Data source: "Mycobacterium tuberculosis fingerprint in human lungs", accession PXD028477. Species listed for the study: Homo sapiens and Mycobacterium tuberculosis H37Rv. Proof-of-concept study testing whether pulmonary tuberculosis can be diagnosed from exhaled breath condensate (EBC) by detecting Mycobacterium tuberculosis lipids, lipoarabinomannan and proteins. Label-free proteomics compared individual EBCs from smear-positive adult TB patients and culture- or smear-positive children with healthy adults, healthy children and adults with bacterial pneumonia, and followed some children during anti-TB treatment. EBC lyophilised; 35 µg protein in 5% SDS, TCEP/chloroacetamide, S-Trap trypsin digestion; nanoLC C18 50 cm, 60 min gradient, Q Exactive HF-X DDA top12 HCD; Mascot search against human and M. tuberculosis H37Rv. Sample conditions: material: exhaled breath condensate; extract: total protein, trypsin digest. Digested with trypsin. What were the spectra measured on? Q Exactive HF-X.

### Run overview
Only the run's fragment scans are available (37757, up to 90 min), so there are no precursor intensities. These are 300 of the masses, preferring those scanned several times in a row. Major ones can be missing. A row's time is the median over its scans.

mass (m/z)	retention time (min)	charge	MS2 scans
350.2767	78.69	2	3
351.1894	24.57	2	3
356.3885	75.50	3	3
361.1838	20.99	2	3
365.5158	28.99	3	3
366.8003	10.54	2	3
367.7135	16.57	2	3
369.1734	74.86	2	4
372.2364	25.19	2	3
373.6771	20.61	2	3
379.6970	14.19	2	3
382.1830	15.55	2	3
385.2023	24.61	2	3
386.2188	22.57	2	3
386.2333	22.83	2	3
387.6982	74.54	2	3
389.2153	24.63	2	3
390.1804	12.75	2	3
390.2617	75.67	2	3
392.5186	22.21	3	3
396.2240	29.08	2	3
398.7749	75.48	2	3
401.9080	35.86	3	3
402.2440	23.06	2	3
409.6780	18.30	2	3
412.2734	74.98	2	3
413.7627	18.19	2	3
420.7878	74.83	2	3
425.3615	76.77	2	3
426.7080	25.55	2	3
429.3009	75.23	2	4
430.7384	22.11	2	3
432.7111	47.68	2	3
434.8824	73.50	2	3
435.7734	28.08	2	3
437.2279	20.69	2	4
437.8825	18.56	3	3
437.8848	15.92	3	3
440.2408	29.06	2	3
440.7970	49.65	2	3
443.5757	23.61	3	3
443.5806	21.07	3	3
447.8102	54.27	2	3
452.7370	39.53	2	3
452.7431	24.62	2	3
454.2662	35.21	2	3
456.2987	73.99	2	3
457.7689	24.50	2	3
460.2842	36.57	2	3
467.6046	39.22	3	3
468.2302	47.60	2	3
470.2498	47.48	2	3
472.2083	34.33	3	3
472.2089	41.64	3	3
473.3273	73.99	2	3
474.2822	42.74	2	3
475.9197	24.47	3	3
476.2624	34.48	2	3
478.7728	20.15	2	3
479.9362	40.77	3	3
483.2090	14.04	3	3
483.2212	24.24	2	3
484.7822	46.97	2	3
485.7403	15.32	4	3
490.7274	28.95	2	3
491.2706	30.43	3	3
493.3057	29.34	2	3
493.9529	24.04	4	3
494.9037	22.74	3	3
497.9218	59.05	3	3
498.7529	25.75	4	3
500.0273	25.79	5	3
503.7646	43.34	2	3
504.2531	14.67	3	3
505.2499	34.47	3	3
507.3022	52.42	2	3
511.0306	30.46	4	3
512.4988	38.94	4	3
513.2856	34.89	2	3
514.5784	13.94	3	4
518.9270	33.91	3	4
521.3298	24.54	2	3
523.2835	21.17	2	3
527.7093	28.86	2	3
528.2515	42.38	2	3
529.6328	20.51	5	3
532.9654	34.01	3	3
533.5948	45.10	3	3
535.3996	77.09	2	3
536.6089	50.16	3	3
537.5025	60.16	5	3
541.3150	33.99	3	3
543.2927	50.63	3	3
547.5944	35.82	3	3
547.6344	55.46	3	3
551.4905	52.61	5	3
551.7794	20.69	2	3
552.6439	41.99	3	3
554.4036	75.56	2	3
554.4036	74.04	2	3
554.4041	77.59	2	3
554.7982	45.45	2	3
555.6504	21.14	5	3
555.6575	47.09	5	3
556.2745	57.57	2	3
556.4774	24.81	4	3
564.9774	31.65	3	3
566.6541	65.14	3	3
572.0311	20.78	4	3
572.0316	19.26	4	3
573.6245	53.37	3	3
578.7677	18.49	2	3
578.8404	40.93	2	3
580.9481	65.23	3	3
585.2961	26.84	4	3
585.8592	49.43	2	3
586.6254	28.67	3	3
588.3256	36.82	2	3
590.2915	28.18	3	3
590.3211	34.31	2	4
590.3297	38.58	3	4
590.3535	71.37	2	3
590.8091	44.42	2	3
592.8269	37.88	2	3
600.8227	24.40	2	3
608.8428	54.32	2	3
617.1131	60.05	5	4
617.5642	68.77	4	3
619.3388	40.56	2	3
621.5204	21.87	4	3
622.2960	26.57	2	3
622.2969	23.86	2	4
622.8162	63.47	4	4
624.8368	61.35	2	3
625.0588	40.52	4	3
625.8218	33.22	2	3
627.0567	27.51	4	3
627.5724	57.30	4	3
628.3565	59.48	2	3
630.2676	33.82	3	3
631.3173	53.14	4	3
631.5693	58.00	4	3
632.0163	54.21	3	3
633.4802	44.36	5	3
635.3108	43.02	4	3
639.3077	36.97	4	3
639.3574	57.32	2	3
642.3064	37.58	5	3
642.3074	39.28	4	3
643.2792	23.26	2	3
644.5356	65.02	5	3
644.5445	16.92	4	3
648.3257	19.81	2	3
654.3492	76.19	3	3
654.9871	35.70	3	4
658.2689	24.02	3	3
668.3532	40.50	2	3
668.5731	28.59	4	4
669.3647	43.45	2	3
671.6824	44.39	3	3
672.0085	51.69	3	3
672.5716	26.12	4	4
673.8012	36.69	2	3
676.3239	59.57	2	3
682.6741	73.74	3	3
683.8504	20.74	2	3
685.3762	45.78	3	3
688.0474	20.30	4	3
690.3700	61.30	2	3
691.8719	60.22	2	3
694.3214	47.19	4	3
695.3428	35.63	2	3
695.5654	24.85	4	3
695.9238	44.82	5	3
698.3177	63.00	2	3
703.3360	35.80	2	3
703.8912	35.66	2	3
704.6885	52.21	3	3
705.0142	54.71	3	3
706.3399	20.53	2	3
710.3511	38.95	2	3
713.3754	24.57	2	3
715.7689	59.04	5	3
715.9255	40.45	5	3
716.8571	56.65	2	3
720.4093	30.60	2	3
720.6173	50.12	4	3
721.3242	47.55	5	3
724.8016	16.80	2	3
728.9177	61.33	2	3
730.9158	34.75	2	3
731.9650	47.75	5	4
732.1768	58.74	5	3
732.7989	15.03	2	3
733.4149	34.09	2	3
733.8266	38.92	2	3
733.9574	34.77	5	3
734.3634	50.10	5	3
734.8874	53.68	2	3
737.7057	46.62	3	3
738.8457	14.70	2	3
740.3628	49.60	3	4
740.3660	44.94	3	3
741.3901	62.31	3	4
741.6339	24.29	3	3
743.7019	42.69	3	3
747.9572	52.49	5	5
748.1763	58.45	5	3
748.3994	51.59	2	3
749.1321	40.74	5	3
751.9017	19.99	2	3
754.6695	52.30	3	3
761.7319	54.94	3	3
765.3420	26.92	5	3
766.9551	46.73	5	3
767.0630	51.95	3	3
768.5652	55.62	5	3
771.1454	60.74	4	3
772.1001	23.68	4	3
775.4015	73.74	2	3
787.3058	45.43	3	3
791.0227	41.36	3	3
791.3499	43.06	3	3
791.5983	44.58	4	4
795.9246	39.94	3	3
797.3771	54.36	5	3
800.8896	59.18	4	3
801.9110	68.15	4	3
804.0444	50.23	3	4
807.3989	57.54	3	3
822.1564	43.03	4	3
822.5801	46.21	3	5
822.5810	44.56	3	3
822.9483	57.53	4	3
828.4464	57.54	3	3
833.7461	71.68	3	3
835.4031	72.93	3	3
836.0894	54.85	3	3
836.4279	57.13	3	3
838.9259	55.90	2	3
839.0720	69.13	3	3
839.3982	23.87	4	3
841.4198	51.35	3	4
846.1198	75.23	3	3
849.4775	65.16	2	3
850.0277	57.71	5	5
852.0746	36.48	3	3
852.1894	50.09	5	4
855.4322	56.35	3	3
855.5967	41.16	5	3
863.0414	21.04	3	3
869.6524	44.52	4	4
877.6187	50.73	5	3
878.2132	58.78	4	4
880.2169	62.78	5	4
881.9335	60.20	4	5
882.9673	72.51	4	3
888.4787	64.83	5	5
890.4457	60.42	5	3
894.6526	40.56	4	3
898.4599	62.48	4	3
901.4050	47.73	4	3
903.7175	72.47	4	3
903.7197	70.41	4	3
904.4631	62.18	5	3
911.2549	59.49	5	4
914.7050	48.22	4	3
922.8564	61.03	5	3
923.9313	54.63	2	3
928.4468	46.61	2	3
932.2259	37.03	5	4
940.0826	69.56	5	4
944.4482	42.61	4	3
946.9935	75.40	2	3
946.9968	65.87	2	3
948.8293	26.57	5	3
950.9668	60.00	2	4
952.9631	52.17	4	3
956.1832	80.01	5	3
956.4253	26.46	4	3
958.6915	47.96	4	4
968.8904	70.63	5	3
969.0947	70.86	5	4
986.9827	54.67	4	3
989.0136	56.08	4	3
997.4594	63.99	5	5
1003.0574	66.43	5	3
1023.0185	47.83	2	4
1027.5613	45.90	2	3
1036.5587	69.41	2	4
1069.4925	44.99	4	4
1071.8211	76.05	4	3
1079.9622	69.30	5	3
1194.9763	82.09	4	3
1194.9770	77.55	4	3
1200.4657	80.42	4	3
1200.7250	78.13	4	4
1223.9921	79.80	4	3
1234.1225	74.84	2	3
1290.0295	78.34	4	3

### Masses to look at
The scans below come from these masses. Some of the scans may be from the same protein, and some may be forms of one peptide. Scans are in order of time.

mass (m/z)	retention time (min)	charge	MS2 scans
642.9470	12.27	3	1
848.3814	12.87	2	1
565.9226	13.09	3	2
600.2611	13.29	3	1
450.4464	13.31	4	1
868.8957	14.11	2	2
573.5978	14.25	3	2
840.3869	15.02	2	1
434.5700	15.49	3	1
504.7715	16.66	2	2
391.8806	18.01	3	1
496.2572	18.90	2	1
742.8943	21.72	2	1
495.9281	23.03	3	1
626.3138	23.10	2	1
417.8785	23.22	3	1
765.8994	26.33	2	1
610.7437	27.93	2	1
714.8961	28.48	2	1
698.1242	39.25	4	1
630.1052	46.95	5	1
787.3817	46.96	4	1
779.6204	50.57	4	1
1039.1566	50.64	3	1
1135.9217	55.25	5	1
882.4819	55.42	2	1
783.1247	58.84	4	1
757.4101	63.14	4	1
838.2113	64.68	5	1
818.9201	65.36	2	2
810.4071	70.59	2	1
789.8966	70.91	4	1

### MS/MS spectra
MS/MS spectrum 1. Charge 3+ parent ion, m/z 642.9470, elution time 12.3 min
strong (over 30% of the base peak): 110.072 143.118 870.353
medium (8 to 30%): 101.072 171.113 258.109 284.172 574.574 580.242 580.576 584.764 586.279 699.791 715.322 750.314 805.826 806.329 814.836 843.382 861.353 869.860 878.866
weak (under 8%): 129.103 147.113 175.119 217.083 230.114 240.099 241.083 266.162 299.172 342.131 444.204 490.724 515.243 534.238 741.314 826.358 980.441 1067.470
Putative peptide: AVQETDDTSHQEAAC[+57.0215]HK (confident)
Matched peaks: 101.072 -> imm Q; 110.072 -> imm H; 129.103 -> y1-H2O; 143.118 -> a2; 147.113 -> y1; 171.113 -> b2; 217.083 -> internal-TD; 230.114 -> internal-QE-CO; 240.099 -> internal-QE-H2O; 258.109 -> internal-QE; 266.162 -> y2-H2O; 284.172 -> y2; 299.172 -> b3; 444.204 -> y3; 490.724 -> y8²⁺; 515.243 -> y4; 534.238 -> y9²⁺; 584.764 -> y10²⁺; 586.279 -> y5; 699.791 -> y12²⁺; 715.322 -> y6; 741.314 -> b7-H2O; 750.314 -> y13²⁺; 805.826 -> y14-H2O²⁺; 806.329 -> y14-NH3²⁺; 814.836 -> y14²⁺; 826.358 -> y7-NH3; 843.382 -> y7; 869.860 -> y15-H2O²⁺; 870.353 -> y15-NH3²⁺; 878.866 -> y15²⁺; 980.441 -> y8; 1067.470 -> y9

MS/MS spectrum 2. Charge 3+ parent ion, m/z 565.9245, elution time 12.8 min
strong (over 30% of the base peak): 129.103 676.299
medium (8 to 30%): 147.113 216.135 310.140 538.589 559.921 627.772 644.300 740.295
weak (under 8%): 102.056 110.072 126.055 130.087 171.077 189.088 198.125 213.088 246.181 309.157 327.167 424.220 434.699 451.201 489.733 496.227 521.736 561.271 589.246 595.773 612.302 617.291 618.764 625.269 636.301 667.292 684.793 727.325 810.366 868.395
Putative peptide: ESKPPDSSKDECM[+15.9949]VK (confident)
Matched peaks: 102.056 -> a1; 129.103 -> y1-H2O; 130.087 -> y1-NH3; 147.113 -> y1; 189.088 -> a2; 198.125 -> internal-SK-H2O; 213.088 -> internal-PD; 216.135 -> internal-SK; 246.181 -> y2; 310.140 -> internal-PPD; 327.167 -> b3-H2O; 424.220 -> b4-H2O; 434.699 -> y7²⁺; 451.201 -> y12³⁺; 489.733 -> y9-CH4SO²⁺; 496.227 -> y4; 521.736 -> y9²⁺; 559.921 -> p-H2O³⁺; 561.271 -> y5-CH4SO; 595.773 -> y11-CH4SO²⁺; 612.302 -> internal-PPDSSK; 618.764 -> y11-H2O²⁺; 625.269 -> y5; 627.772 -> y11²⁺; 636.301 -> b6-H2O; 644.300 -> y12-CH4SO²⁺; 667.292 -> y12-H2O²⁺; 676.299 -> y12²⁺; 740.295 -> y6; 810.366 -> b8-H2O; 868.395 -> y7

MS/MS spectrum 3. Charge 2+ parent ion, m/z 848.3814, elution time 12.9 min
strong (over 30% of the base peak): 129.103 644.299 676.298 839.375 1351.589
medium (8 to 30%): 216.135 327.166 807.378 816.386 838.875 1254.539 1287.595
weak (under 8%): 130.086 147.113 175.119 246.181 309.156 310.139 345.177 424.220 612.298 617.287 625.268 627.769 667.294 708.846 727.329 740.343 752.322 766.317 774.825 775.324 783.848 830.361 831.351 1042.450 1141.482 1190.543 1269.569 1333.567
Same neutral mass as scan 2, in a different charge state and at about the same time. Recurring here: scan 2's y1, y2, y5, y11²⁺ and y12²⁺.
Putative peptide: ESKPPDSSKDECM[+15.9949]VK (confident)
Matched peaks: 129.103 -> y1-H2O; 130.086 -> y1-NH3; 147.113 -> y1; 216.135 -> internal-SK; 246.181 -> y2; 310.139 -> internal-PPD; 327.166 -> b3-H2O; 345.177 -> b3; 424.220 -> b4-H2O; 612.298 -> internal-PPDSSK; 625.268 -> y5; 627.769 -> y11²⁺; 644.299 -> y12-CH4SO²⁺; 667.294 -> y12-H2O²⁺; 676.298 -> y12²⁺; 740.343 -> y13²⁺; 766.317 -> b14-H2O²⁺; 775.324 -> b14²⁺; 816.386 -> p-CH4SO²⁺; 839.375 -> p-H2O²⁺; 1042.450 -> y9; 1190.543 -> y11-CH4SO; 1254.539 -> y11; 1287.595 -> y12-CH4SO; 1333.567 -> y12-H2O; 1351.589 -> y12

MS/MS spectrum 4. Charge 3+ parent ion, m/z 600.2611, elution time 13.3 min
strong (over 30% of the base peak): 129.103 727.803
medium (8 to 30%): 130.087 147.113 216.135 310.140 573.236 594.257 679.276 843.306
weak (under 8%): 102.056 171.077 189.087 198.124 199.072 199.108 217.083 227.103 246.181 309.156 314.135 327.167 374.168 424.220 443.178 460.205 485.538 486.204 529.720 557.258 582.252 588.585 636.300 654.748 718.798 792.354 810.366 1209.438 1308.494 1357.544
Relative to scan 2, this peptide measures about 103.01 Da heavier. Recurring here: scan 2's y1 and y2. Moved by the same mass, divided by the ion's charge: that scan's y6 to 843.306, y7²⁺ to 486.204, y9²⁺ to 573.236, y11²⁺ to 679.276, y12²⁺ to 727.803.
Putative peptide: ESKPPDSSKDEC[+119.0041]MVK (probable)
Matched peaks: 102.056 -> a1; 129.103 -> y1-H2O; 130.087 -> y1-NH3; 147.113 -> y1; 189.087 -> a2; 198.124 -> internal-SK-H2O; 199.072 -> b2-H2O; 216.135 -> internal-SK; 217.083 -> b2; 246.181 -> y2; 310.140 -> internal-PPD; 327.167 -> b3-H2O; 424.220 -> b4-H2O; 460.205 -> internal-SKDE; 485.538 -> y12³⁺; 486.204 -> y7²⁺; 529.720 -> y8²⁺; 573.236 -> y9²⁺; 594.257 -> p-H2O³⁺; 636.300 -> b6-H2O; 679.276 -> y11²⁺; 718.798 -> y12-H2O²⁺; 727.803 -> y12²⁺; 810.366 -> b8-H2O; 843.306 -> y6; 1357.544 -> y11

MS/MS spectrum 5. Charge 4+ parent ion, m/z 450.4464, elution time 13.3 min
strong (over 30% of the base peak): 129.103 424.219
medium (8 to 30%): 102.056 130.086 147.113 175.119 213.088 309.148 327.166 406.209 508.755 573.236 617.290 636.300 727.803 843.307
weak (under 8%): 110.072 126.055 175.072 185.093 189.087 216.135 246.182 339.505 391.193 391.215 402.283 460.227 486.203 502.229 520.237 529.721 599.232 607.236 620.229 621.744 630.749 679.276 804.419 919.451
The same neutral mass as scan 4, in a different charge state and at about the same time. The peaks in common include that scan's y1, y2, y6, y7²⁺, y8²⁺, y9²⁺, y11²⁺ and y12²⁺.
Putative peptide: ESKPPDSSKDEC[+119.0041]MVK (probable)
Matched peaks: 102.056 -> a1; 129.103 -> y1-H2O; 130.086 -> y1-NH3; 147.113 -> y1; 175.072 -> internal-SS; 185.093 -> internal-PD-CO; 189.087 -> a2; 213.088 -> internal-PD; 216.135 -> internal-SK; 246.182 -> y2; 327.166 -> b3-H2O; 424.219 -> b4-H2O; 486.203 -> y7²⁺; 529.721 -> y8²⁺; 573.236 -> y9²⁺; 599.232 -> y4; 621.744 -> y10-H2O²⁺; 630.749 -> y10²⁺; 636.300 -> b6-H2O; 679.276 -> y11²⁺; 727.803 -> y12²⁺; 843.307 -> y6

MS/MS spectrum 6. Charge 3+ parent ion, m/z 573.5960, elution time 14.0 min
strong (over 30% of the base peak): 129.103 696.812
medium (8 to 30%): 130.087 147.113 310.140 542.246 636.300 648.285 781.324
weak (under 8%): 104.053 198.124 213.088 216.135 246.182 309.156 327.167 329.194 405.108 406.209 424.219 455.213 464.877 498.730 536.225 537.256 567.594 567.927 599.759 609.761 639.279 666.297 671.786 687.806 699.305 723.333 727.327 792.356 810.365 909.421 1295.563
Putative peptide: ES[-18.0106]KPPDSSKDEC[+57.0215]MVK (possible); E[-18.0106]SKPPDSSKDEC[+57.0215]MVK (unlikely)
Localization is not certain.
Matched peaks under the best match: 104.053 -> imm M; 129.103 -> y1-H2O; 130.087 -> y1-NH3; 147.113 -> y1; 198.124 -> internal-S[-18.0106]K; 213.088 -> internal-PD; 216.135 -> internal-SK; 246.182 -> y2; 309.156 -> b3-H2O; 310.140 -> b3-NH3; 327.167 -> b3; 405.108 -> internal-DEC[+57.0215]; 406.209 -> b4-H2O; 424.219 -> b4; 455.213 -> y7²⁺; 464.877 -> y12³⁺; 498.730 -> y8²⁺; 537.256 -> y4; 542.246 -> y9²⁺; 567.594 -> p-H2O³⁺; 567.927 -> p-NH3³⁺; 599.759 -> y10²⁺; 636.300 -> b6; 639.279 -> y11-H2O²⁺; 648.285 -> y11²⁺; 666.297 -> y5; 671.786 -> b12²⁺; 687.806 -> y12-H2O²⁺; 696.812 -> y12²⁺; 723.333 -> b7; 781.324 -> y6; 792.356 -> b8-H2O; 810.365 -> b8; 909.421 -> y7; 1295.563 -> y11

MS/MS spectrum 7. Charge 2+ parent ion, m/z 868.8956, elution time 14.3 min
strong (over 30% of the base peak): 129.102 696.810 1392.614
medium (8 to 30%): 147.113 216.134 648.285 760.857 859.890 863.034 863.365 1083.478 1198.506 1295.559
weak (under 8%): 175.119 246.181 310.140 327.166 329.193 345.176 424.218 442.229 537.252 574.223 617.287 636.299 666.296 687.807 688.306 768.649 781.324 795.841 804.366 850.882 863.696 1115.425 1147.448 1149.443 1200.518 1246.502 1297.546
Compared with scan 2, the neutral mass is about 41.02 Da heavier. The peaks in common include scan 2's y1 and y2. Shifted by that mass, divided by the ion's charge: scan 2's y4 to 537.252, y5 to 666.296, y6 to 781.324, y11²⁺ to 648.285, y12²⁺ to 696.810.
Putative peptide: ESKPPDSSKDEC[+57.0215]MVK (confident)
Matched peaks: 129.102 -> y1-H2O; 147.113 -> y1; 216.134 -> internal-SK; 246.181 -> y2; 310.140 -> internal-PPD; 327.166 -> b3-H2O; 345.176 -> b3; 424.218 -> b4-H2O; 442.229 -> b4; 537.252 -> y4; 636.299 -> b6-H2O; 648.285 -> y11²⁺; 666.296 -> y5; 687.807 -> y12-H2O²⁺; 688.306 -> y12-H2O²⁺ isotope; 696.810 -> y12²⁺; 760.857 -> y13²⁺; 781.324 -> y6; 795.841 -> b14²⁺; 804.366 -> y14²⁺; 859.890 -> p-H2O²⁺; 1083.478 -> y9; 1198.506 -> y10; 1295.559 -> y11; 1392.614 -> y12

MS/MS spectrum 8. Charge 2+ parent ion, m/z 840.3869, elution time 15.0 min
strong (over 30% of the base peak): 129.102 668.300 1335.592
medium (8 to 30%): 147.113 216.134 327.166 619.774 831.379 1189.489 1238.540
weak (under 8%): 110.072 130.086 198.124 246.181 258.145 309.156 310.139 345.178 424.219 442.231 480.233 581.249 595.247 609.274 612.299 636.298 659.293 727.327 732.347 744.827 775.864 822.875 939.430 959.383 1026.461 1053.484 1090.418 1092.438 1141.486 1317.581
Against scan 7, the neutral mass is about 57.02 Da lighter. Shared peaks include that scan's b3, b4, y1 and y2. Shifted by that mass: scan 7's y4 to 480.233, y5 to 609.274, y9 to 1026.461, y10 to 1141.486, y11 to 1238.540.
Putative peptide: ESKPPDSSKDECMVK (confident)
Matched peaks: 129.102 -> y1-H2O; 130.086 -> y1-NH3; 147.113 -> y1; 198.124 -> internal-SK-H2O; 216.134 -> internal-SK; 246.181 -> y2; 310.139 -> internal-PPD; 327.166 -> b3-H2O; 345.178 -> b3; 424.219 -> b4-H2O; 442.231 -> b4; 480.233 -> y4; 609.274 -> y5; 612.299 -> internal-PPDSSK; 619.774 -> y11²⁺; 636.298 -> b6-H2O; 659.293 -> y12-H2O²⁺; 668.300 -> y12²⁺; 732.347 -> y13²⁺; 775.864 -> y14²⁺; 831.379 -> p-H2O²⁺; 939.430 -> y8; 1026.461 -> y9; 1053.484 -> b10-H2O; 1141.486 -> y10; 1238.540 -> y11; 1317.581 -> y12-H2O; 1335.592 -> y12

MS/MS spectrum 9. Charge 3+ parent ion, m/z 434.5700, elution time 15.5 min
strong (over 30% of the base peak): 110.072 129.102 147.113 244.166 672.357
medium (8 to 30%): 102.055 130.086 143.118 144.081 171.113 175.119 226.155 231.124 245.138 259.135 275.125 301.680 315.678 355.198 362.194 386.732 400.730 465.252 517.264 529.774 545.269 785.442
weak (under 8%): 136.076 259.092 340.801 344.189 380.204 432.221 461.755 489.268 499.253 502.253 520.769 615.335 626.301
Putative peptide: GGKHHLGLEEPK (confident)
Matched peaks: 102.055 -> imm E; 110.072 -> imm H; 129.102 -> y1-H2O; 130.086 -> y1-NH3; 143.118 -> internal-LG-CO; 147.113 -> y1; 171.113 -> internal-LG; 226.155 -> y2-H2O; 244.166 -> y2; 259.092 -> internal-EE; 259.135 -> b5²⁺; 275.125 -> internal-HH; 315.678 -> b6²⁺; 344.189 -> b7²⁺; 355.198 -> y3-H2O; 362.194 -> b4-H2O; 380.204 -> b4; 400.730 -> b8²⁺; 461.755 -> y8²⁺; 465.252 -> b9²⁺; 489.268 -> a5; 499.253 -> b5-H2O; 502.253 -> y4; 517.264 -> b5; 520.769 -> b10-H2O²⁺; 529.774 -> b10²⁺; 615.335 -> y5; 672.357 -> y6; 785.442 -> y7

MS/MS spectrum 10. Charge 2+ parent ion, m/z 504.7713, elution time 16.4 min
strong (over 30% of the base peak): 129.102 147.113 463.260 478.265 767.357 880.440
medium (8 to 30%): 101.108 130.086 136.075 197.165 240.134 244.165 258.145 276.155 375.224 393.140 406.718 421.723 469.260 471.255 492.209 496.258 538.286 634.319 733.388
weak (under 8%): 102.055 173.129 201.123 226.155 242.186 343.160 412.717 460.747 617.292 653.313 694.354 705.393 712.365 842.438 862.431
Putative peptide: KINDYVEK (confident)
Matched peaks: 101.108 -> a1; 102.055 -> imm E; 129.102 -> y1-H2O; 130.086 -> y1-NH3; 136.075 -> imm Y; 147.113 -> y1; 242.186 -> b2; 258.145 -> y2-H2O; 276.155 -> y2; 343.160 -> internal-IND; 375.224 -> y3; 393.140 -> internal-NDY; 471.255 -> b4; 492.209 -> internal-NDYV; 496.258 -> p-NH3²⁺; 538.286 -> y4; 617.292 -> b5-NH3; 634.319 -> b5; 653.313 -> y5; 705.393 -> a6; 733.388 -> b6; 767.357 -> y6; 862.431 -> b7; 880.440 -> y7

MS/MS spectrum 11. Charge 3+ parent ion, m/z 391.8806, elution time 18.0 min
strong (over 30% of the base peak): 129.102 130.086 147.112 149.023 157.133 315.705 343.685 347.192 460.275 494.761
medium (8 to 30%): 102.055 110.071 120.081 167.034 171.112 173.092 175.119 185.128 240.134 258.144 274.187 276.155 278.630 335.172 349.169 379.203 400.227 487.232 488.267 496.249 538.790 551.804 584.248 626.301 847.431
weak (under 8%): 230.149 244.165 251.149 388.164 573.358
Putative peptide: PTKC[+57.0215]NLLAEK (confident)
Matched peaks: 102.055 -> imm E; 129.102 -> y1-H2O; 130.086 -> y1-NH3; 147.112 -> y1; 171.112 -> a2; 258.144 -> y2-H2O; 276.155 -> y2; 347.192 -> y3; 349.169 -> b6-NH3²⁺; 388.164 -> internal-C[+57.0215]NL; 460.275 -> y4; 487.232 -> b4; 488.267 -> y8²⁺; 538.790 -> y9²⁺; 573.358 -> y5; 584.248 -> b5-NH3; 847.431 -> y7

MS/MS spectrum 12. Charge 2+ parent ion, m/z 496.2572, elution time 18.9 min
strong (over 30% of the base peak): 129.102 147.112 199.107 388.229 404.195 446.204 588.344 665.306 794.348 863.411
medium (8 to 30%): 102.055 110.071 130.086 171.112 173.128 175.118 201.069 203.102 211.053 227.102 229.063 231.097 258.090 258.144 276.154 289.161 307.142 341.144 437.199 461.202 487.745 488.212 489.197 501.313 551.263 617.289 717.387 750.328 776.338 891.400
Against scan 10, the neutral mass is about 17.03 Da lighter. The peaks in common include scan 10's y1 and y2. Shifted by that mass: scan 10's b5 to 617.289, y6 to 750.328, y7 to 863.411.
Putative peptide: KIN[-17.0265]DYVEK (likely)
Matched peaks: 102.055 -> imm E; 129.102 -> y1-H2O; 130.086 -> y1-NH3; 147.112 -> y1; 258.144 -> y2-H2O; 276.154 -> y2; 437.199 -> b4-NH3; 487.745 -> p-NH3²⁺; 489.197 -> internal-IN[-17.0265]DY; 617.289 -> b5; 750.328 -> y6; 863.411 -> y7

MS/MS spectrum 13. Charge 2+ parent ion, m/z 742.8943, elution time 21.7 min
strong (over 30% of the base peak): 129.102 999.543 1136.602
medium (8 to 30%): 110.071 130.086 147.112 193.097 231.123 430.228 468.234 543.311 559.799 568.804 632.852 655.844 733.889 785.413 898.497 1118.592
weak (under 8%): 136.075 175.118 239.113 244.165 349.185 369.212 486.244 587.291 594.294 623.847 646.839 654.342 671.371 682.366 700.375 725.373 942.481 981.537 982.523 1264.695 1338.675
Putative peptide: GYKHTLNQID[-18.0106]SVK (possible); GYKHTLNQIDS[-18.0106]VK (unlikely)
Localization is not certain.
Matched peaks under the best match: 110.071 -> imm H; 129.102 -> y1-H2O; 130.086 -> y1-NH3; 136.075 -> imm Y; 147.112 -> y1; 193.097 -> a2; 239.113 -> internal-HT; 349.185 -> b3; 430.228 -> y4; 468.234 -> b4-H2O; 486.244 -> b4; 543.311 -> y5; 559.799 -> y10-H2O²⁺; 568.804 -> y10²⁺; 587.291 -> b5; 623.847 -> y11-H2O²⁺; 632.852 -> y11²⁺; 654.342 -> y6-NH3; 671.371 -> y6; 682.366 -> b6-H2O; 700.375 -> b6; 733.889 -> p-H2O²⁺; 785.413 -> y7; 898.497 -> y8; 942.481 -> b8; 981.537 -> y9-H2O; 982.523 -> y9-NH3; 999.543 -> y9; 1118.592 -> y10-H2O; 1136.602 -> y10; 1264.695 -> y11; 1338.675 -> b12

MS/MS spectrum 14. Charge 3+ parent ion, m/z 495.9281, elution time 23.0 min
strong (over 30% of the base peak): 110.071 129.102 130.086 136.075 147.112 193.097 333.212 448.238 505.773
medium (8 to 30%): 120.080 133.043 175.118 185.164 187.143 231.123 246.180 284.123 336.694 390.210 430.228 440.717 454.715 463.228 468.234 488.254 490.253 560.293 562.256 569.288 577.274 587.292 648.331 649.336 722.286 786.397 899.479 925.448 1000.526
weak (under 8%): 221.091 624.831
Putative peptide: GYKHTLN[-17.0265]QIDSVK (possible); GYKHTLNQ[-17.0265]IDSVK (unlikely)
Localization is not certain.
Matched peaks under the best match: 110.071 -> imm H; 129.102 -> y1-H2O; 130.086 -> y1-NH3; 136.075 -> imm Y; 147.112 -> y1; 193.097 -> a2; 221.091 -> b2; 246.180 -> y2; 333.212 -> y3; 430.228 -> y4-H2O; 448.238 -> y4; 454.715 -> b8-NH3²⁺; 463.228 -> b8²⁺; 468.234 -> b4-H2O; 490.253 -> p-NH3³⁺; 560.293 -> y10-H2O²⁺; 587.292 -> b5; 624.831 -> y11-NH3²⁺; 786.397 -> y7; 899.479 -> y8; 925.448 -> b8; 1000.526 -> y9

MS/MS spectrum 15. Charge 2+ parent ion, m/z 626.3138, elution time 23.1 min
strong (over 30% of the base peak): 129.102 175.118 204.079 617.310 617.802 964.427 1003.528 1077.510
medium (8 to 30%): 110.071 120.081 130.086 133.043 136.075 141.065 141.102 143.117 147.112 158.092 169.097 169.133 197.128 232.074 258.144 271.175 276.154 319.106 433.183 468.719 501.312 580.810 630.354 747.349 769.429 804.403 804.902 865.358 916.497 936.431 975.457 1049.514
Putative peptide: C[+57.0215]ASFRENVLR (confident)
Matched peaks: 120.081 -> imm F; 133.043 -> a1; 158.092 -> y1-NH3; 175.118 -> y1; 204.079 -> a2; 232.074 -> b2; 271.175 -> y2-NH3; 319.106 -> b3; 433.183 -> b7²⁺; 501.312 -> y4; 617.310 -> p-H2O²⁺; 617.802 -> p-NH3²⁺; 630.354 -> y5; 769.429 -> y6-NH3; 865.358 -> b7; 916.497 -> y7-NH3; 936.431 -> a8; 964.427 -> b8; 1003.528 -> y8-NH3; 1049.514 -> a9; 1077.510 -> b9

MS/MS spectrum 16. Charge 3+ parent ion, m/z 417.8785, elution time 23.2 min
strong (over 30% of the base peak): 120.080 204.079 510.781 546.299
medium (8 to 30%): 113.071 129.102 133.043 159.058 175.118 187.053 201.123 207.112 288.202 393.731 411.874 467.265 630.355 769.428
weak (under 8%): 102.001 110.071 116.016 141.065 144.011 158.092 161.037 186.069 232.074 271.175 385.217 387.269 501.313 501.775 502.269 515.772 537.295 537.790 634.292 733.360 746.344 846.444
Same neutral mass as scan 15, in a different charge state and at about the same time. Recurring here: that scan's b2, y1, y4 and y5.
Putative peptide: C[+57.0215]ASFRENVLR (confident)
Matched peaks: 120.080 -> imm F; 133.043 -> a1; 158.092 -> y1-NH3; 175.118 -> y1; 204.079 -> a2; 232.074 -> b2; 271.175 -> y2-NH3; 288.202 -> y2; 385.217 -> y6-NH3²⁺; 387.269 -> y3; 393.731 -> y6²⁺; 411.874 -> p-H2O³⁺; 467.265 -> y7²⁺; 501.313 -> y4; 501.775 -> y8-H2O²⁺; 502.269 -> y8-NH3²⁺; 510.781 -> y8²⁺; 537.295 -> y9-H2O²⁺; 537.790 -> y9-NH3²⁺; 546.299 -> y9²⁺; 630.355 -> y5; 769.428 -> y6-NH3

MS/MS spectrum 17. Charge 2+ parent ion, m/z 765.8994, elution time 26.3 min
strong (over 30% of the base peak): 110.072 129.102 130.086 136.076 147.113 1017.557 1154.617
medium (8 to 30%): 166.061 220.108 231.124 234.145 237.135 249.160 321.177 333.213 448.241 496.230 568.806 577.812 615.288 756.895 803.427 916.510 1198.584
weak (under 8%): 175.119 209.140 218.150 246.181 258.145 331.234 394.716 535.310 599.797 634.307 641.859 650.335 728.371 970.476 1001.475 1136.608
Putative peptide: [+27.9949]-GYKHTLNQIDSVK (likely)
Matched peaks: 110.072 -> imm H; 129.102 -> y1-H2O; 130.086 -> y1-NH3; 136.076 -> imm Y; 147.113 -> y1; 246.181 -> y2; 333.213 -> y3; 448.241 -> y4; 496.230 -> b4-H2O; 568.806 -> y10-H2O²⁺; 577.812 -> y10²⁺; 599.797 -> b10²⁺; 615.288 -> b5; 634.307 -> b11-H2O²⁺; 641.859 -> y11²⁺; 728.371 -> b6; 756.895 -> p-H2O²⁺; 803.427 -> y7; 916.510 -> y8; 970.476 -> b8; 1017.557 -> y9; 1136.608 -> y10-H2O; 1154.617 -> y10; 1198.584 -> b10

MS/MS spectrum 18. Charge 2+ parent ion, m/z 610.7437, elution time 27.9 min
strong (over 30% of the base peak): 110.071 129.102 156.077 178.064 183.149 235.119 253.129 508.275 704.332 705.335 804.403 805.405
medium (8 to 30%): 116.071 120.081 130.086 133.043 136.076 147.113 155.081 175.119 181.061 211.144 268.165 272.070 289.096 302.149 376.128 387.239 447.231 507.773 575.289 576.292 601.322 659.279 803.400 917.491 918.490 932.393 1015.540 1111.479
Putative peptide: none found
Part of the spectrum fits: FGPLVEQGQSR, charge 2, m/z 609.32; its peaks: 175.119 -> y1; 302.149 -> b3; 447.231 -> y4; 575.289 -> y5; 704.332 -> y6; 803.400 -> y7

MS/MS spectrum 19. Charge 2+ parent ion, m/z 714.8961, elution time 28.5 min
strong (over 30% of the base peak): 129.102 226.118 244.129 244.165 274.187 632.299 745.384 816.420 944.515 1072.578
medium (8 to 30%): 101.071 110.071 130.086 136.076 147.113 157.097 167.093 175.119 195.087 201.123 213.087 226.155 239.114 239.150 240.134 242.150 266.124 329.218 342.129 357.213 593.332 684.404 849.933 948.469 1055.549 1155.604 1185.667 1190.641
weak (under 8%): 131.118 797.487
Putative peptide: GSVIQKALGGEDVR (confident)
Matched peaks: 101.071 -> imm Q; 175.119 -> y1; 226.118 -> b3-H2O; 242.150 -> internal-IQ; 244.129 -> b3; 274.187 -> y2; 329.218 -> a4; 357.213 -> b4; 593.332 -> y11²⁺; 632.299 -> y6; 684.404 -> b7; 745.384 -> y7; 797.487 -> b8; 816.420 -> y8; 944.515 -> y9; 1055.549 -> y10-NH3; 1072.578 -> y10; 1155.604 -> b12; 1185.667 -> y11

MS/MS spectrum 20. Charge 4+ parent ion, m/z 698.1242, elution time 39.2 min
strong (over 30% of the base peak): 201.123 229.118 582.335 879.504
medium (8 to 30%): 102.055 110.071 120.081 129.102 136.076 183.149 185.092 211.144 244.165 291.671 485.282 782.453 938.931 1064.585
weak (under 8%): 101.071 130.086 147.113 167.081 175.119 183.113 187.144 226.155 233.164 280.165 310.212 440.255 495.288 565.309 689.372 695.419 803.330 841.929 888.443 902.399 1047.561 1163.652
Putative peptide: VESSSGEAFHVGKTPIVGQPSIPGGPVR (probable)
Matched peaks: 101.071 -> imm Q; 102.055 -> imm E; 110.071 -> imm H; 120.081 -> imm F; 167.081 -> internal-PS-H2O; 175.119 -> y1; 183.149 -> internal-PI-CO; 185.092 -> internal-PS; 201.123 -> a2; 211.144 -> internal-PI; 229.118 -> b2; 291.671 -> y6²⁺; 310.212 -> internal-PIV; 440.255 -> y9²⁺; 485.282 -> y5; 495.288 -> internal-PIVGQ; 565.309 -> y6-NH3; 582.335 -> y6; 695.419 -> y7; 782.453 -> y8; 879.504 -> y9; 1047.561 -> y11-NH3; 1064.585 -> y11; 1163.652 -> y12

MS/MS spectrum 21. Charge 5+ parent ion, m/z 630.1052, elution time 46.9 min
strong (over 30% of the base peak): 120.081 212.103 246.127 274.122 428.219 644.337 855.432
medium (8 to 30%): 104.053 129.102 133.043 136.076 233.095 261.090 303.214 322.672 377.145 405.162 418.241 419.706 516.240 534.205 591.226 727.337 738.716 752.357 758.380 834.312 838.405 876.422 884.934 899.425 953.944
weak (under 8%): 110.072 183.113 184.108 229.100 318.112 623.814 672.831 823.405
Putative peptide: C[+57.0215]LMEGAGDVAFVKHSTVFDNLPNPEDRK (probable)
Matched peaks: 104.053 -> imm M; 110.072 -> imm H; 120.081 -> imm F; 129.102 -> y1-H2O; 133.043 -> a1; 184.108 -> internal-PN-CO; 212.103 -> internal-PN; 233.095 -> internal-ME-CO; 246.127 -> a2; 261.090 -> internal-ME; 274.122 -> b2; 303.214 -> y2; 318.112 -> internal-MEG; 322.672 -> y5²⁺; 377.145 -> internal-FDN; 405.162 -> b3; 418.241 -> y3; 419.706 -> y7-NH3²⁺; 428.219 -> y7²⁺; 534.205 -> b4; 591.226 -> b5; 644.337 -> y5; 672.831 -> y11²⁺; 738.716 -> y19³⁺; 758.380 -> y6; 834.312 -> b8; 838.405 -> y7-NH3; 855.432 -> y7; 876.422 -> y15-NH3²⁺; 884.934 -> y15²⁺

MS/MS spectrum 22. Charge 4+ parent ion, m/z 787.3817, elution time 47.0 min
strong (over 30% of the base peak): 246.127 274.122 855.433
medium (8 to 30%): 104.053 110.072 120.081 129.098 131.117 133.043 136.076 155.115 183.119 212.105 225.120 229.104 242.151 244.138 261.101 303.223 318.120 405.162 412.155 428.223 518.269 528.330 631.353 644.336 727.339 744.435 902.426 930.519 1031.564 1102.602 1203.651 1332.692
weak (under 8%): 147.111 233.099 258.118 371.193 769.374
The same neutral mass as scan 21, at another charge and at about the same time. The peaks in common include that scan's b2, b3, y5, y7 and y7²⁺.
Putative peptide: C[+57.0215]LMEGAGDVAFVKHSTVFDNLPNPEDRK (possible)
Matched peaks: 104.053 -> imm M; 110.072 -> imm H; 120.081 -> imm F; 133.043 -> a1; 147.111 -> y1; 212.105 -> internal-PN; 246.127 -> a2; 274.122 -> b2; 405.162 -> b3; 428.223 -> y7²⁺; 644.336 -> y5; 855.433 -> y7
Probable co-eluting peptide: LQETATWLLSQQR, charge 2, m/z 787.42; its peaks: 242.151 -> b2; 371.193 -> b3; 518.269 -> y4; 631.353 -> y5; 744.435 -> y6; 930.519 -> y7; 1031.564 -> y8; 1102.602 -> y9; 1203.651 -> y10; 1332.692 -> y11

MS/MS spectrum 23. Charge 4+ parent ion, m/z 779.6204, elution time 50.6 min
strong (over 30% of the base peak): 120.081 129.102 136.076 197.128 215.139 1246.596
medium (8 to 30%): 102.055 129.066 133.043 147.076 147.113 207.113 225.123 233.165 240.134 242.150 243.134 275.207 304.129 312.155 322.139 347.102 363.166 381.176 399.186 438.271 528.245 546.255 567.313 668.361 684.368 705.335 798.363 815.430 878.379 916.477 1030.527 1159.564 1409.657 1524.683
Putative peptide: ELSSFIQKGQELC[+57.0215]ADYSENTFTEYKK (confident)
Matched peaks: 102.055 -> a1; 120.081 -> imm F; 129.102 -> y1-H2O; 133.043 -> imm C(cam); 136.076 -> imm Y; 147.113 -> y1; 215.139 -> a2; 225.123 -> b2-H2O; 242.150 -> internal-IQ; 243.134 -> b2; 275.207 -> y2; 304.129 -> internal-SSF-H2O; 312.155 -> b3-H2O; 322.139 -> internal-SSF; 347.102 -> internal-C[+57.0215]AD; 363.166 -> internal-NTF; 399.186 -> b4-H2O; 438.271 -> y3; 546.255 -> b5-H2O; 567.313 -> y4; 668.361 -> y5; 705.335 -> y11²⁺; 798.363 -> y13²⁺; 815.430 -> y6; 878.379 -> y14²⁺; 916.477 -> y7; 1030.527 -> y8; 1159.564 -> y9; 1246.596 -> y10; 1409.657 -> y11; 1524.683 -> y12

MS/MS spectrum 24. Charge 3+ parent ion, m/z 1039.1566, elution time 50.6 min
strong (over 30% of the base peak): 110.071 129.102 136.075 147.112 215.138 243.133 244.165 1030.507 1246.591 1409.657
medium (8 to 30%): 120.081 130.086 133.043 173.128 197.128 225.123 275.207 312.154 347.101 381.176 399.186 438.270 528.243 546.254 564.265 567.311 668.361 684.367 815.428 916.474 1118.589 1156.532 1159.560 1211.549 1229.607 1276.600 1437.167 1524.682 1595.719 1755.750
The same neutral mass as scan 23, in a different charge state and at about the same time. Shared peaks include that scan's y4, y5, y6, y7, y9, y10, y11 and y12.
Putative peptide: ELSSFIQKGQELC[+57.0215]ADYSENTFTEYKK (confident)
Matched peaks: 120.081 -> imm F; 129.102 -> y1-H2O; 130.086 -> y1-NH3; 133.043 -> imm C(cam); 136.075 -> imm Y; 147.112 -> y1; 215.138 -> a2; 225.123 -> b2-H2O; 243.133 -> b2; 275.207 -> y2; 312.154 -> b3-H2O; 347.101 -> internal-C[+57.0215]AD; 399.186 -> b4-H2O; 438.270 -> y3; 546.254 -> b5-H2O; 564.265 -> b5; 567.311 -> y4; 668.361 -> y5; 815.428 -> y6; 916.474 -> y7; 1118.589 -> b10; 1159.560 -> y9; 1211.549 -> y20-NH3²⁺; 1229.607 -> b11-H2O; 1246.591 -> y10; 1276.600 -> y21²⁺; 1409.657 -> y11; 1437.167 -> y24²⁺; 1524.682 -> y12; 1595.719 -> y13; 1755.750 -> y14

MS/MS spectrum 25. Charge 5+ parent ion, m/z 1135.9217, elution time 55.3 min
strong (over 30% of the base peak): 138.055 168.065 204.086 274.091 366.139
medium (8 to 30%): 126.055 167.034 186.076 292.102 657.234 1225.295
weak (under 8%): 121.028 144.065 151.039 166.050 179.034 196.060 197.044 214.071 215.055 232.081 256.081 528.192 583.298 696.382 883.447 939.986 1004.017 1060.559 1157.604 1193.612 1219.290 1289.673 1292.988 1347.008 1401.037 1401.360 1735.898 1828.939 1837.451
Putative peptide: GFQHLLHTLNQPNHQLQLTTGNGLFIN[+2204.7724]ESAK (probable)
Matched peaks: 138.055 -> HexNAc fragment; 144.065 -> HexNAc fragment; 168.065 -> HexNAc-2H2O; 186.076 -> HexNAc-H2O; 204.086 -> HexNAc; 274.091 -> NeuAc-H2O; 292.102 -> NeuAc; 366.139 -> HexHexNAc; 528.192 -> Hex2HexNAc; 583.298 -> b5; 657.234 -> HexHexNAcNeuAc; 696.382 -> b6; 883.447 -> b15²⁺; 939.986 -> b16²⁺; 1004.017 -> b17²⁺; 1060.559 -> b18²⁺; 1157.604 -> Y0³⁺; 1225.295 -> Y1³⁺; 1289.673 -> b11; 1292.988 -> Y2³⁺; 1347.008 -> Y3³⁺; 1735.898 -> Y0²⁺; 1837.451 -> Y1²⁺

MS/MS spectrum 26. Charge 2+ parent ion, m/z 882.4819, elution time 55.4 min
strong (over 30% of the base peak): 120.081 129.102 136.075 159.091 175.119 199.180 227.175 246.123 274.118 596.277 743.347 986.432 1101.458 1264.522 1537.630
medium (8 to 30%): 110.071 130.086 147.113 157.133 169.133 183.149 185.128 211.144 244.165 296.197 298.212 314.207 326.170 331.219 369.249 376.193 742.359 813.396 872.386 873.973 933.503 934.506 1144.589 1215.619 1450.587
Putative peptide: ALLAYAFALAGNQERR (probable)
Matched peaks: 120.081 -> imm F; 136.075 -> imm Y; 157.133 -> a2; 175.119 -> y1; 185.128 -> b2; 298.212 -> b3; 331.219 -> y2; 369.249 -> b4; 742.359 -> y6-NH3; 813.396 -> y7-NH3; 873.973 -> p-NH3²⁺; 1144.589 -> y10-NH3; 1215.619 -> y11-NH3

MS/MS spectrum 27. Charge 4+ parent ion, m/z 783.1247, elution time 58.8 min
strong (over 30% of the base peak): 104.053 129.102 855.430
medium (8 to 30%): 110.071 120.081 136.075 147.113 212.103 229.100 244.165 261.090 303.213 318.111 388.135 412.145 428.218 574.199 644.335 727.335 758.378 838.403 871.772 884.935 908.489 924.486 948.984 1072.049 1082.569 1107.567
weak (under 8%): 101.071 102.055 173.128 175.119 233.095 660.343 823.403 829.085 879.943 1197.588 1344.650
Compared with scan 21, the neutral mass is about 17.02 Da lighter. Shared peaks include that scan's y2, y5, y6, y7, y7²⁺ and y15²⁺. Moved by the same mass: that scan's b3 to 388.135, b5 to 574.199.
Putative peptide: C[+39.9949]LMEGAGDVAFVKHSTVFDNLPNPEDRK (likely)
Matched peaks: 102.055 -> imm E; 104.053 -> imm M; 110.071 -> imm H; 120.081 -> imm F; 129.102 -> y1-H2O; 147.113 -> y1; 212.103 -> internal-PN; 229.100 -> a2; 233.095 -> internal-ME-CO; 261.090 -> internal-ME; 303.213 -> y2; 318.111 -> internal-MEG; 388.135 -> b3; 428.218 -> y7²⁺; 574.199 -> b5; 644.335 -> y5; 758.378 -> y6; 829.085 -> y22³⁺; 838.403 -> y7-NH3; 855.430 -> y7; 871.772 -> y24³⁺; 884.935 -> y15²⁺; 948.984 -> y16²⁺; 1072.049 -> y18²⁺; 1107.567 -> y19²⁺; 1197.588 -> y10; 1344.650 -> y11

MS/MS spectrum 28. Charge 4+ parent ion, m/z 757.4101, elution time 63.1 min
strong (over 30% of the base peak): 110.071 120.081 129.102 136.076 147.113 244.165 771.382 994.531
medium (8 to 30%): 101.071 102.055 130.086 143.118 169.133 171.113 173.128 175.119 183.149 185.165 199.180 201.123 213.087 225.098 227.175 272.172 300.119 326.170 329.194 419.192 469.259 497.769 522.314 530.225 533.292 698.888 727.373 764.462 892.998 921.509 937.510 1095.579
Putative peptide: LLSHSLLVTLASHLPSDFTPAVH[+57.0215]ASLDK (possible)
Matched peaks: 110.071 -> imm H; 120.081 -> imm F; 129.102 -> y1-H2O; 130.086 -> y1-NH3; 143.118 -> internal-AV-CO; 147.113 -> y1; 171.113 -> internal-AV; 173.128 -> internal-LS-CO; 199.180 -> a2; 201.123 -> internal-LS; 225.098 -> internal-SH; 227.175 -> b2; 300.119 -> internal-PSD; 497.769 -> y9²⁺; 533.292 -> y5; 727.373 -> y6; 764.462 -> b7; 771.382 -> y14²⁺; 892.998 -> b17²⁺; 994.531 -> y9; 1095.579 -> y10

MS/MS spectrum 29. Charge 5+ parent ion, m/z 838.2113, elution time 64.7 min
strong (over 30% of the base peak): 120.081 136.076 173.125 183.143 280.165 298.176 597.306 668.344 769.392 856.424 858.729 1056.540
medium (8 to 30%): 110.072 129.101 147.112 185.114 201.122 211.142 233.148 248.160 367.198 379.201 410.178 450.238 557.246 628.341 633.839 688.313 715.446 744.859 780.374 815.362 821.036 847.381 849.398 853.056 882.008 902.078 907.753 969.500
Putative peptide: ANSHFATAFYQHLADSKNNNDNIFLSPLSISTAFAMTK (confident)
Matched peaks: 110.072 -> imm H; 120.081 -> imm F; 129.101 -> y1-H2O; 136.076 -> imm Y; 147.112 -> y1; 201.122 -> internal-LS; 211.142 -> internal-PL; 248.160 -> y2; 280.165 -> internal-LSP-H2O; 298.176 -> internal-LSP; 379.201 -> y3; 410.178 -> b4; 450.238 -> y4; 557.246 -> b5; 597.306 -> y5; 633.839 -> y12²⁺; 668.344 -> y6; 688.313 -> b12²⁺; 744.859 -> b13²⁺; 769.392 -> y7; 780.374 -> b14²⁺; 821.036 -> b22³⁺; 856.424 -> y8; 858.729 -> b23³⁺; 907.753 -> b24³⁺; 969.500 -> y9; 1056.540 -> y10

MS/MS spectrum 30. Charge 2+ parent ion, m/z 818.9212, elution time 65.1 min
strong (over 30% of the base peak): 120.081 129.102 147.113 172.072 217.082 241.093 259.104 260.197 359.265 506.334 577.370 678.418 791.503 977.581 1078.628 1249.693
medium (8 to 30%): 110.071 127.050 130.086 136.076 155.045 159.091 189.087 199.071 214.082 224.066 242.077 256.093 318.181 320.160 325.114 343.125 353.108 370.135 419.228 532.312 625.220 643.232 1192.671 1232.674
Putative peptide: GNSEGNTWLTAFVLK (confident)
Matched peaks: 120.081 -> imm F; 129.102 -> y1-H2O; 130.086 -> y1-NH3; 147.113 -> y1; 155.045 -> b2-NH3; 159.091 -> imm W; 172.072 -> b2; 189.087 -> internal-SE-CO; 199.071 -> internal-SE-H2O; 217.082 -> internal-SE; 241.093 -> b3-H2O; 242.077 -> b3-NH3; 259.104 -> b3; 260.197 -> y2; 318.181 -> internal-AFV; 320.160 -> internal-TAF; 359.265 -> y3; 370.135 -> b4-H2O; 419.228 -> internal-TAFV; 506.334 -> y4; 577.370 -> y5; 643.232 -> b7-NH3; 678.418 -> y6; 791.503 -> y7; 977.581 -> y8; 1078.628 -> y9; 1192.671 -> y10; 1232.674 -> y11-NH3; 1249.693 -> y11

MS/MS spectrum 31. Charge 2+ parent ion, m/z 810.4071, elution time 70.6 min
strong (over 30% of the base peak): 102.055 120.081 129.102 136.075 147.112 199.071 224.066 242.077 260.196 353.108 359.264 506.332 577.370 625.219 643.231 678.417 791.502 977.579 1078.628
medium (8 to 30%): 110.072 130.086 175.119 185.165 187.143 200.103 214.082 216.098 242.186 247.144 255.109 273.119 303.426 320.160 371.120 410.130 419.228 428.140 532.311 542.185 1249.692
Against scan 30, the neutral mass is about 17.03 Da lighter. Shared peaks include that scan's y3, y4, y5, y6, y7, y8, y9 and y11. Moved by the same mass: that scan's b3 to 242.077.
Putative peptide: GN[-17.0265]SEGNTWLTAFVLK (likely)
Matched peaks: 102.055 -> imm E; 120.081 -> imm F; 129.102 -> y1-H2O; 130.086 -> y1-NH3; 147.112 -> y1; 214.082 -> a3; 216.098 -> internal-NT; 224.066 -> b3-H2O; 242.077 -> b3; 242.186 -> y2-H2O; 247.144 -> internal-FV; 255.109 -> internal-GNT-H2O; 260.196 -> y2; 273.119 -> internal-GNT; 320.160 -> internal-TAF; 353.108 -> b4-H2O; 359.264 -> y3; 371.120 -> b4; 410.130 -> b5-H2O; 419.228 -> internal-TAFV; 428.140 -> b5; 506.332 -> y4; 542.185 -> b6; 577.370 -> y5; 625.219 -> b7-H2O; 643.231 -> b7; 678.417 -> y6; 791.502 -> y7; 977.579 -> y8; 1078.628 -> y9; 1249.692 -> y11

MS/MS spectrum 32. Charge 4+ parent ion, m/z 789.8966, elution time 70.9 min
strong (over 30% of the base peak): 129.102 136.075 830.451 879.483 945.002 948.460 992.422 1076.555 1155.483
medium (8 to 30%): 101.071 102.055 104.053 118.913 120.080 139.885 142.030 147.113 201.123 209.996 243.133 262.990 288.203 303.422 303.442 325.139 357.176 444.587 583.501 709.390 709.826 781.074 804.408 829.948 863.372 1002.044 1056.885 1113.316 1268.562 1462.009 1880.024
Putative peptide: KLEDDFDEYIMVIENIIKSGSDEVQVK (probable)
Matched peaks: 101.071 -> imm Q; 102.055 -> imm E; 104.053 -> imm M; 120.080 -> imm F; 129.102 -> y1-H2O; 136.075 -> imm Y; 147.113 -> y1; 243.133 -> internal-LE; 357.176 -> internal-IEN; 804.408 -> y7; 829.948 -> y15²⁺; 830.451 -> y15²⁺ isotope; 863.372 -> b7; 879.483 -> y16²⁺; 945.002 -> y17²⁺; 948.460 -> y9; 992.422 -> b8; 1076.555 -> y10; 1155.483 -> b9; 1268.562 -> b10

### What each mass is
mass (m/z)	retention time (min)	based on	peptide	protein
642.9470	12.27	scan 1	AVQETDDTSHQEAAC[+57.0215]HK	-
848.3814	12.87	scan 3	ESKPPDSSKDECM[+15.9949]VK	-
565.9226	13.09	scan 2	ESKPPDSSKDECM[+15.9949]VK	-
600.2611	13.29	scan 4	ESKPPDSSKDEC[+119.0041]MVK	-
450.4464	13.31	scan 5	ESKPPDSSKDEC[+119.0041]MVK	-
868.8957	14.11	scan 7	ESKPPDSSKDEC[+57.0215]MVK	-
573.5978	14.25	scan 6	ES[-18.0106]KPPDSSKDEC[+57.0215]MVK (site uncertain)	-
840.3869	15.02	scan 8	ESKPPDSSKDECMVK	-
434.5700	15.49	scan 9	GGKHHLGLEEPK	IGFBP2
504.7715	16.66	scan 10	KINDYVEK	-
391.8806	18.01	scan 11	PTKC[+57.0215]NLLAEK	-
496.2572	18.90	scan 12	KIN[-17.0265]DYVEK (uncertain)	-
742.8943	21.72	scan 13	GYKHTLNQID[-18.0106]SVK (site uncertain)	-
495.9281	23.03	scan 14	GYKHTLN[-17.0265]QIDSVK (only a guess)	-
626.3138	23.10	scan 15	C[+57.0215]ASFRENVLR	-
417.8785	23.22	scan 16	C[+57.0215]ASFRENVLR	-
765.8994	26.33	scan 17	[+27.9949]-GYKHTLNQIDSVK (uncertain)	-
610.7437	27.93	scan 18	unassigned	-
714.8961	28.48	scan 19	GSVIQKALGGEDVR	-
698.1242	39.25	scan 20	VESSSGEAFHVGKTPIVGQPSIPGGPVR	-
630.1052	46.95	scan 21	C[+57.0215]LMEGAGDVAFVKHSTVFDNLPNPEDRK	-
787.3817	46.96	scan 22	C[+57.0215]LMEGAGDVAFVKHSTVFDNLPNPEDRK (uncertain)	-
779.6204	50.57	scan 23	ELSSFIQKGQELC[+57.0215]ADYSENTFTEYKK	-
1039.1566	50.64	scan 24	ELSSFIQKGQELC[+57.0215]ADYSENTFTEYKK	-
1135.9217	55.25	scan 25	GFQHLLHTLNQPNHQLQLTTGNGLFIN[+2204.7724]ESAK	-
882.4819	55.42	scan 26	ALLAYAFALAGNQERR	-
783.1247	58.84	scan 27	C[+39.9949]LMEGAGDVAFVKHSTVFDNLPNPEDRK (uncertain)	-
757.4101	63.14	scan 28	LLSHSLLVTLASHLPSDFTPAVH[+57.0215]ASLDK (only a guess)	-
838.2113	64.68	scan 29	ANSHFATAFYQHLADSKNNNDNIFLSPLSISTAFAMTK	-
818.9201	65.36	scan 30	GNSEGNTWLTAFVLK	-
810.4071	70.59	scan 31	GN[-17.0265]SEGNTWLTAFVLK (uncertain)	-
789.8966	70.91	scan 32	KLEDDFDEYIMVIENIIKSGSDEVQVK	-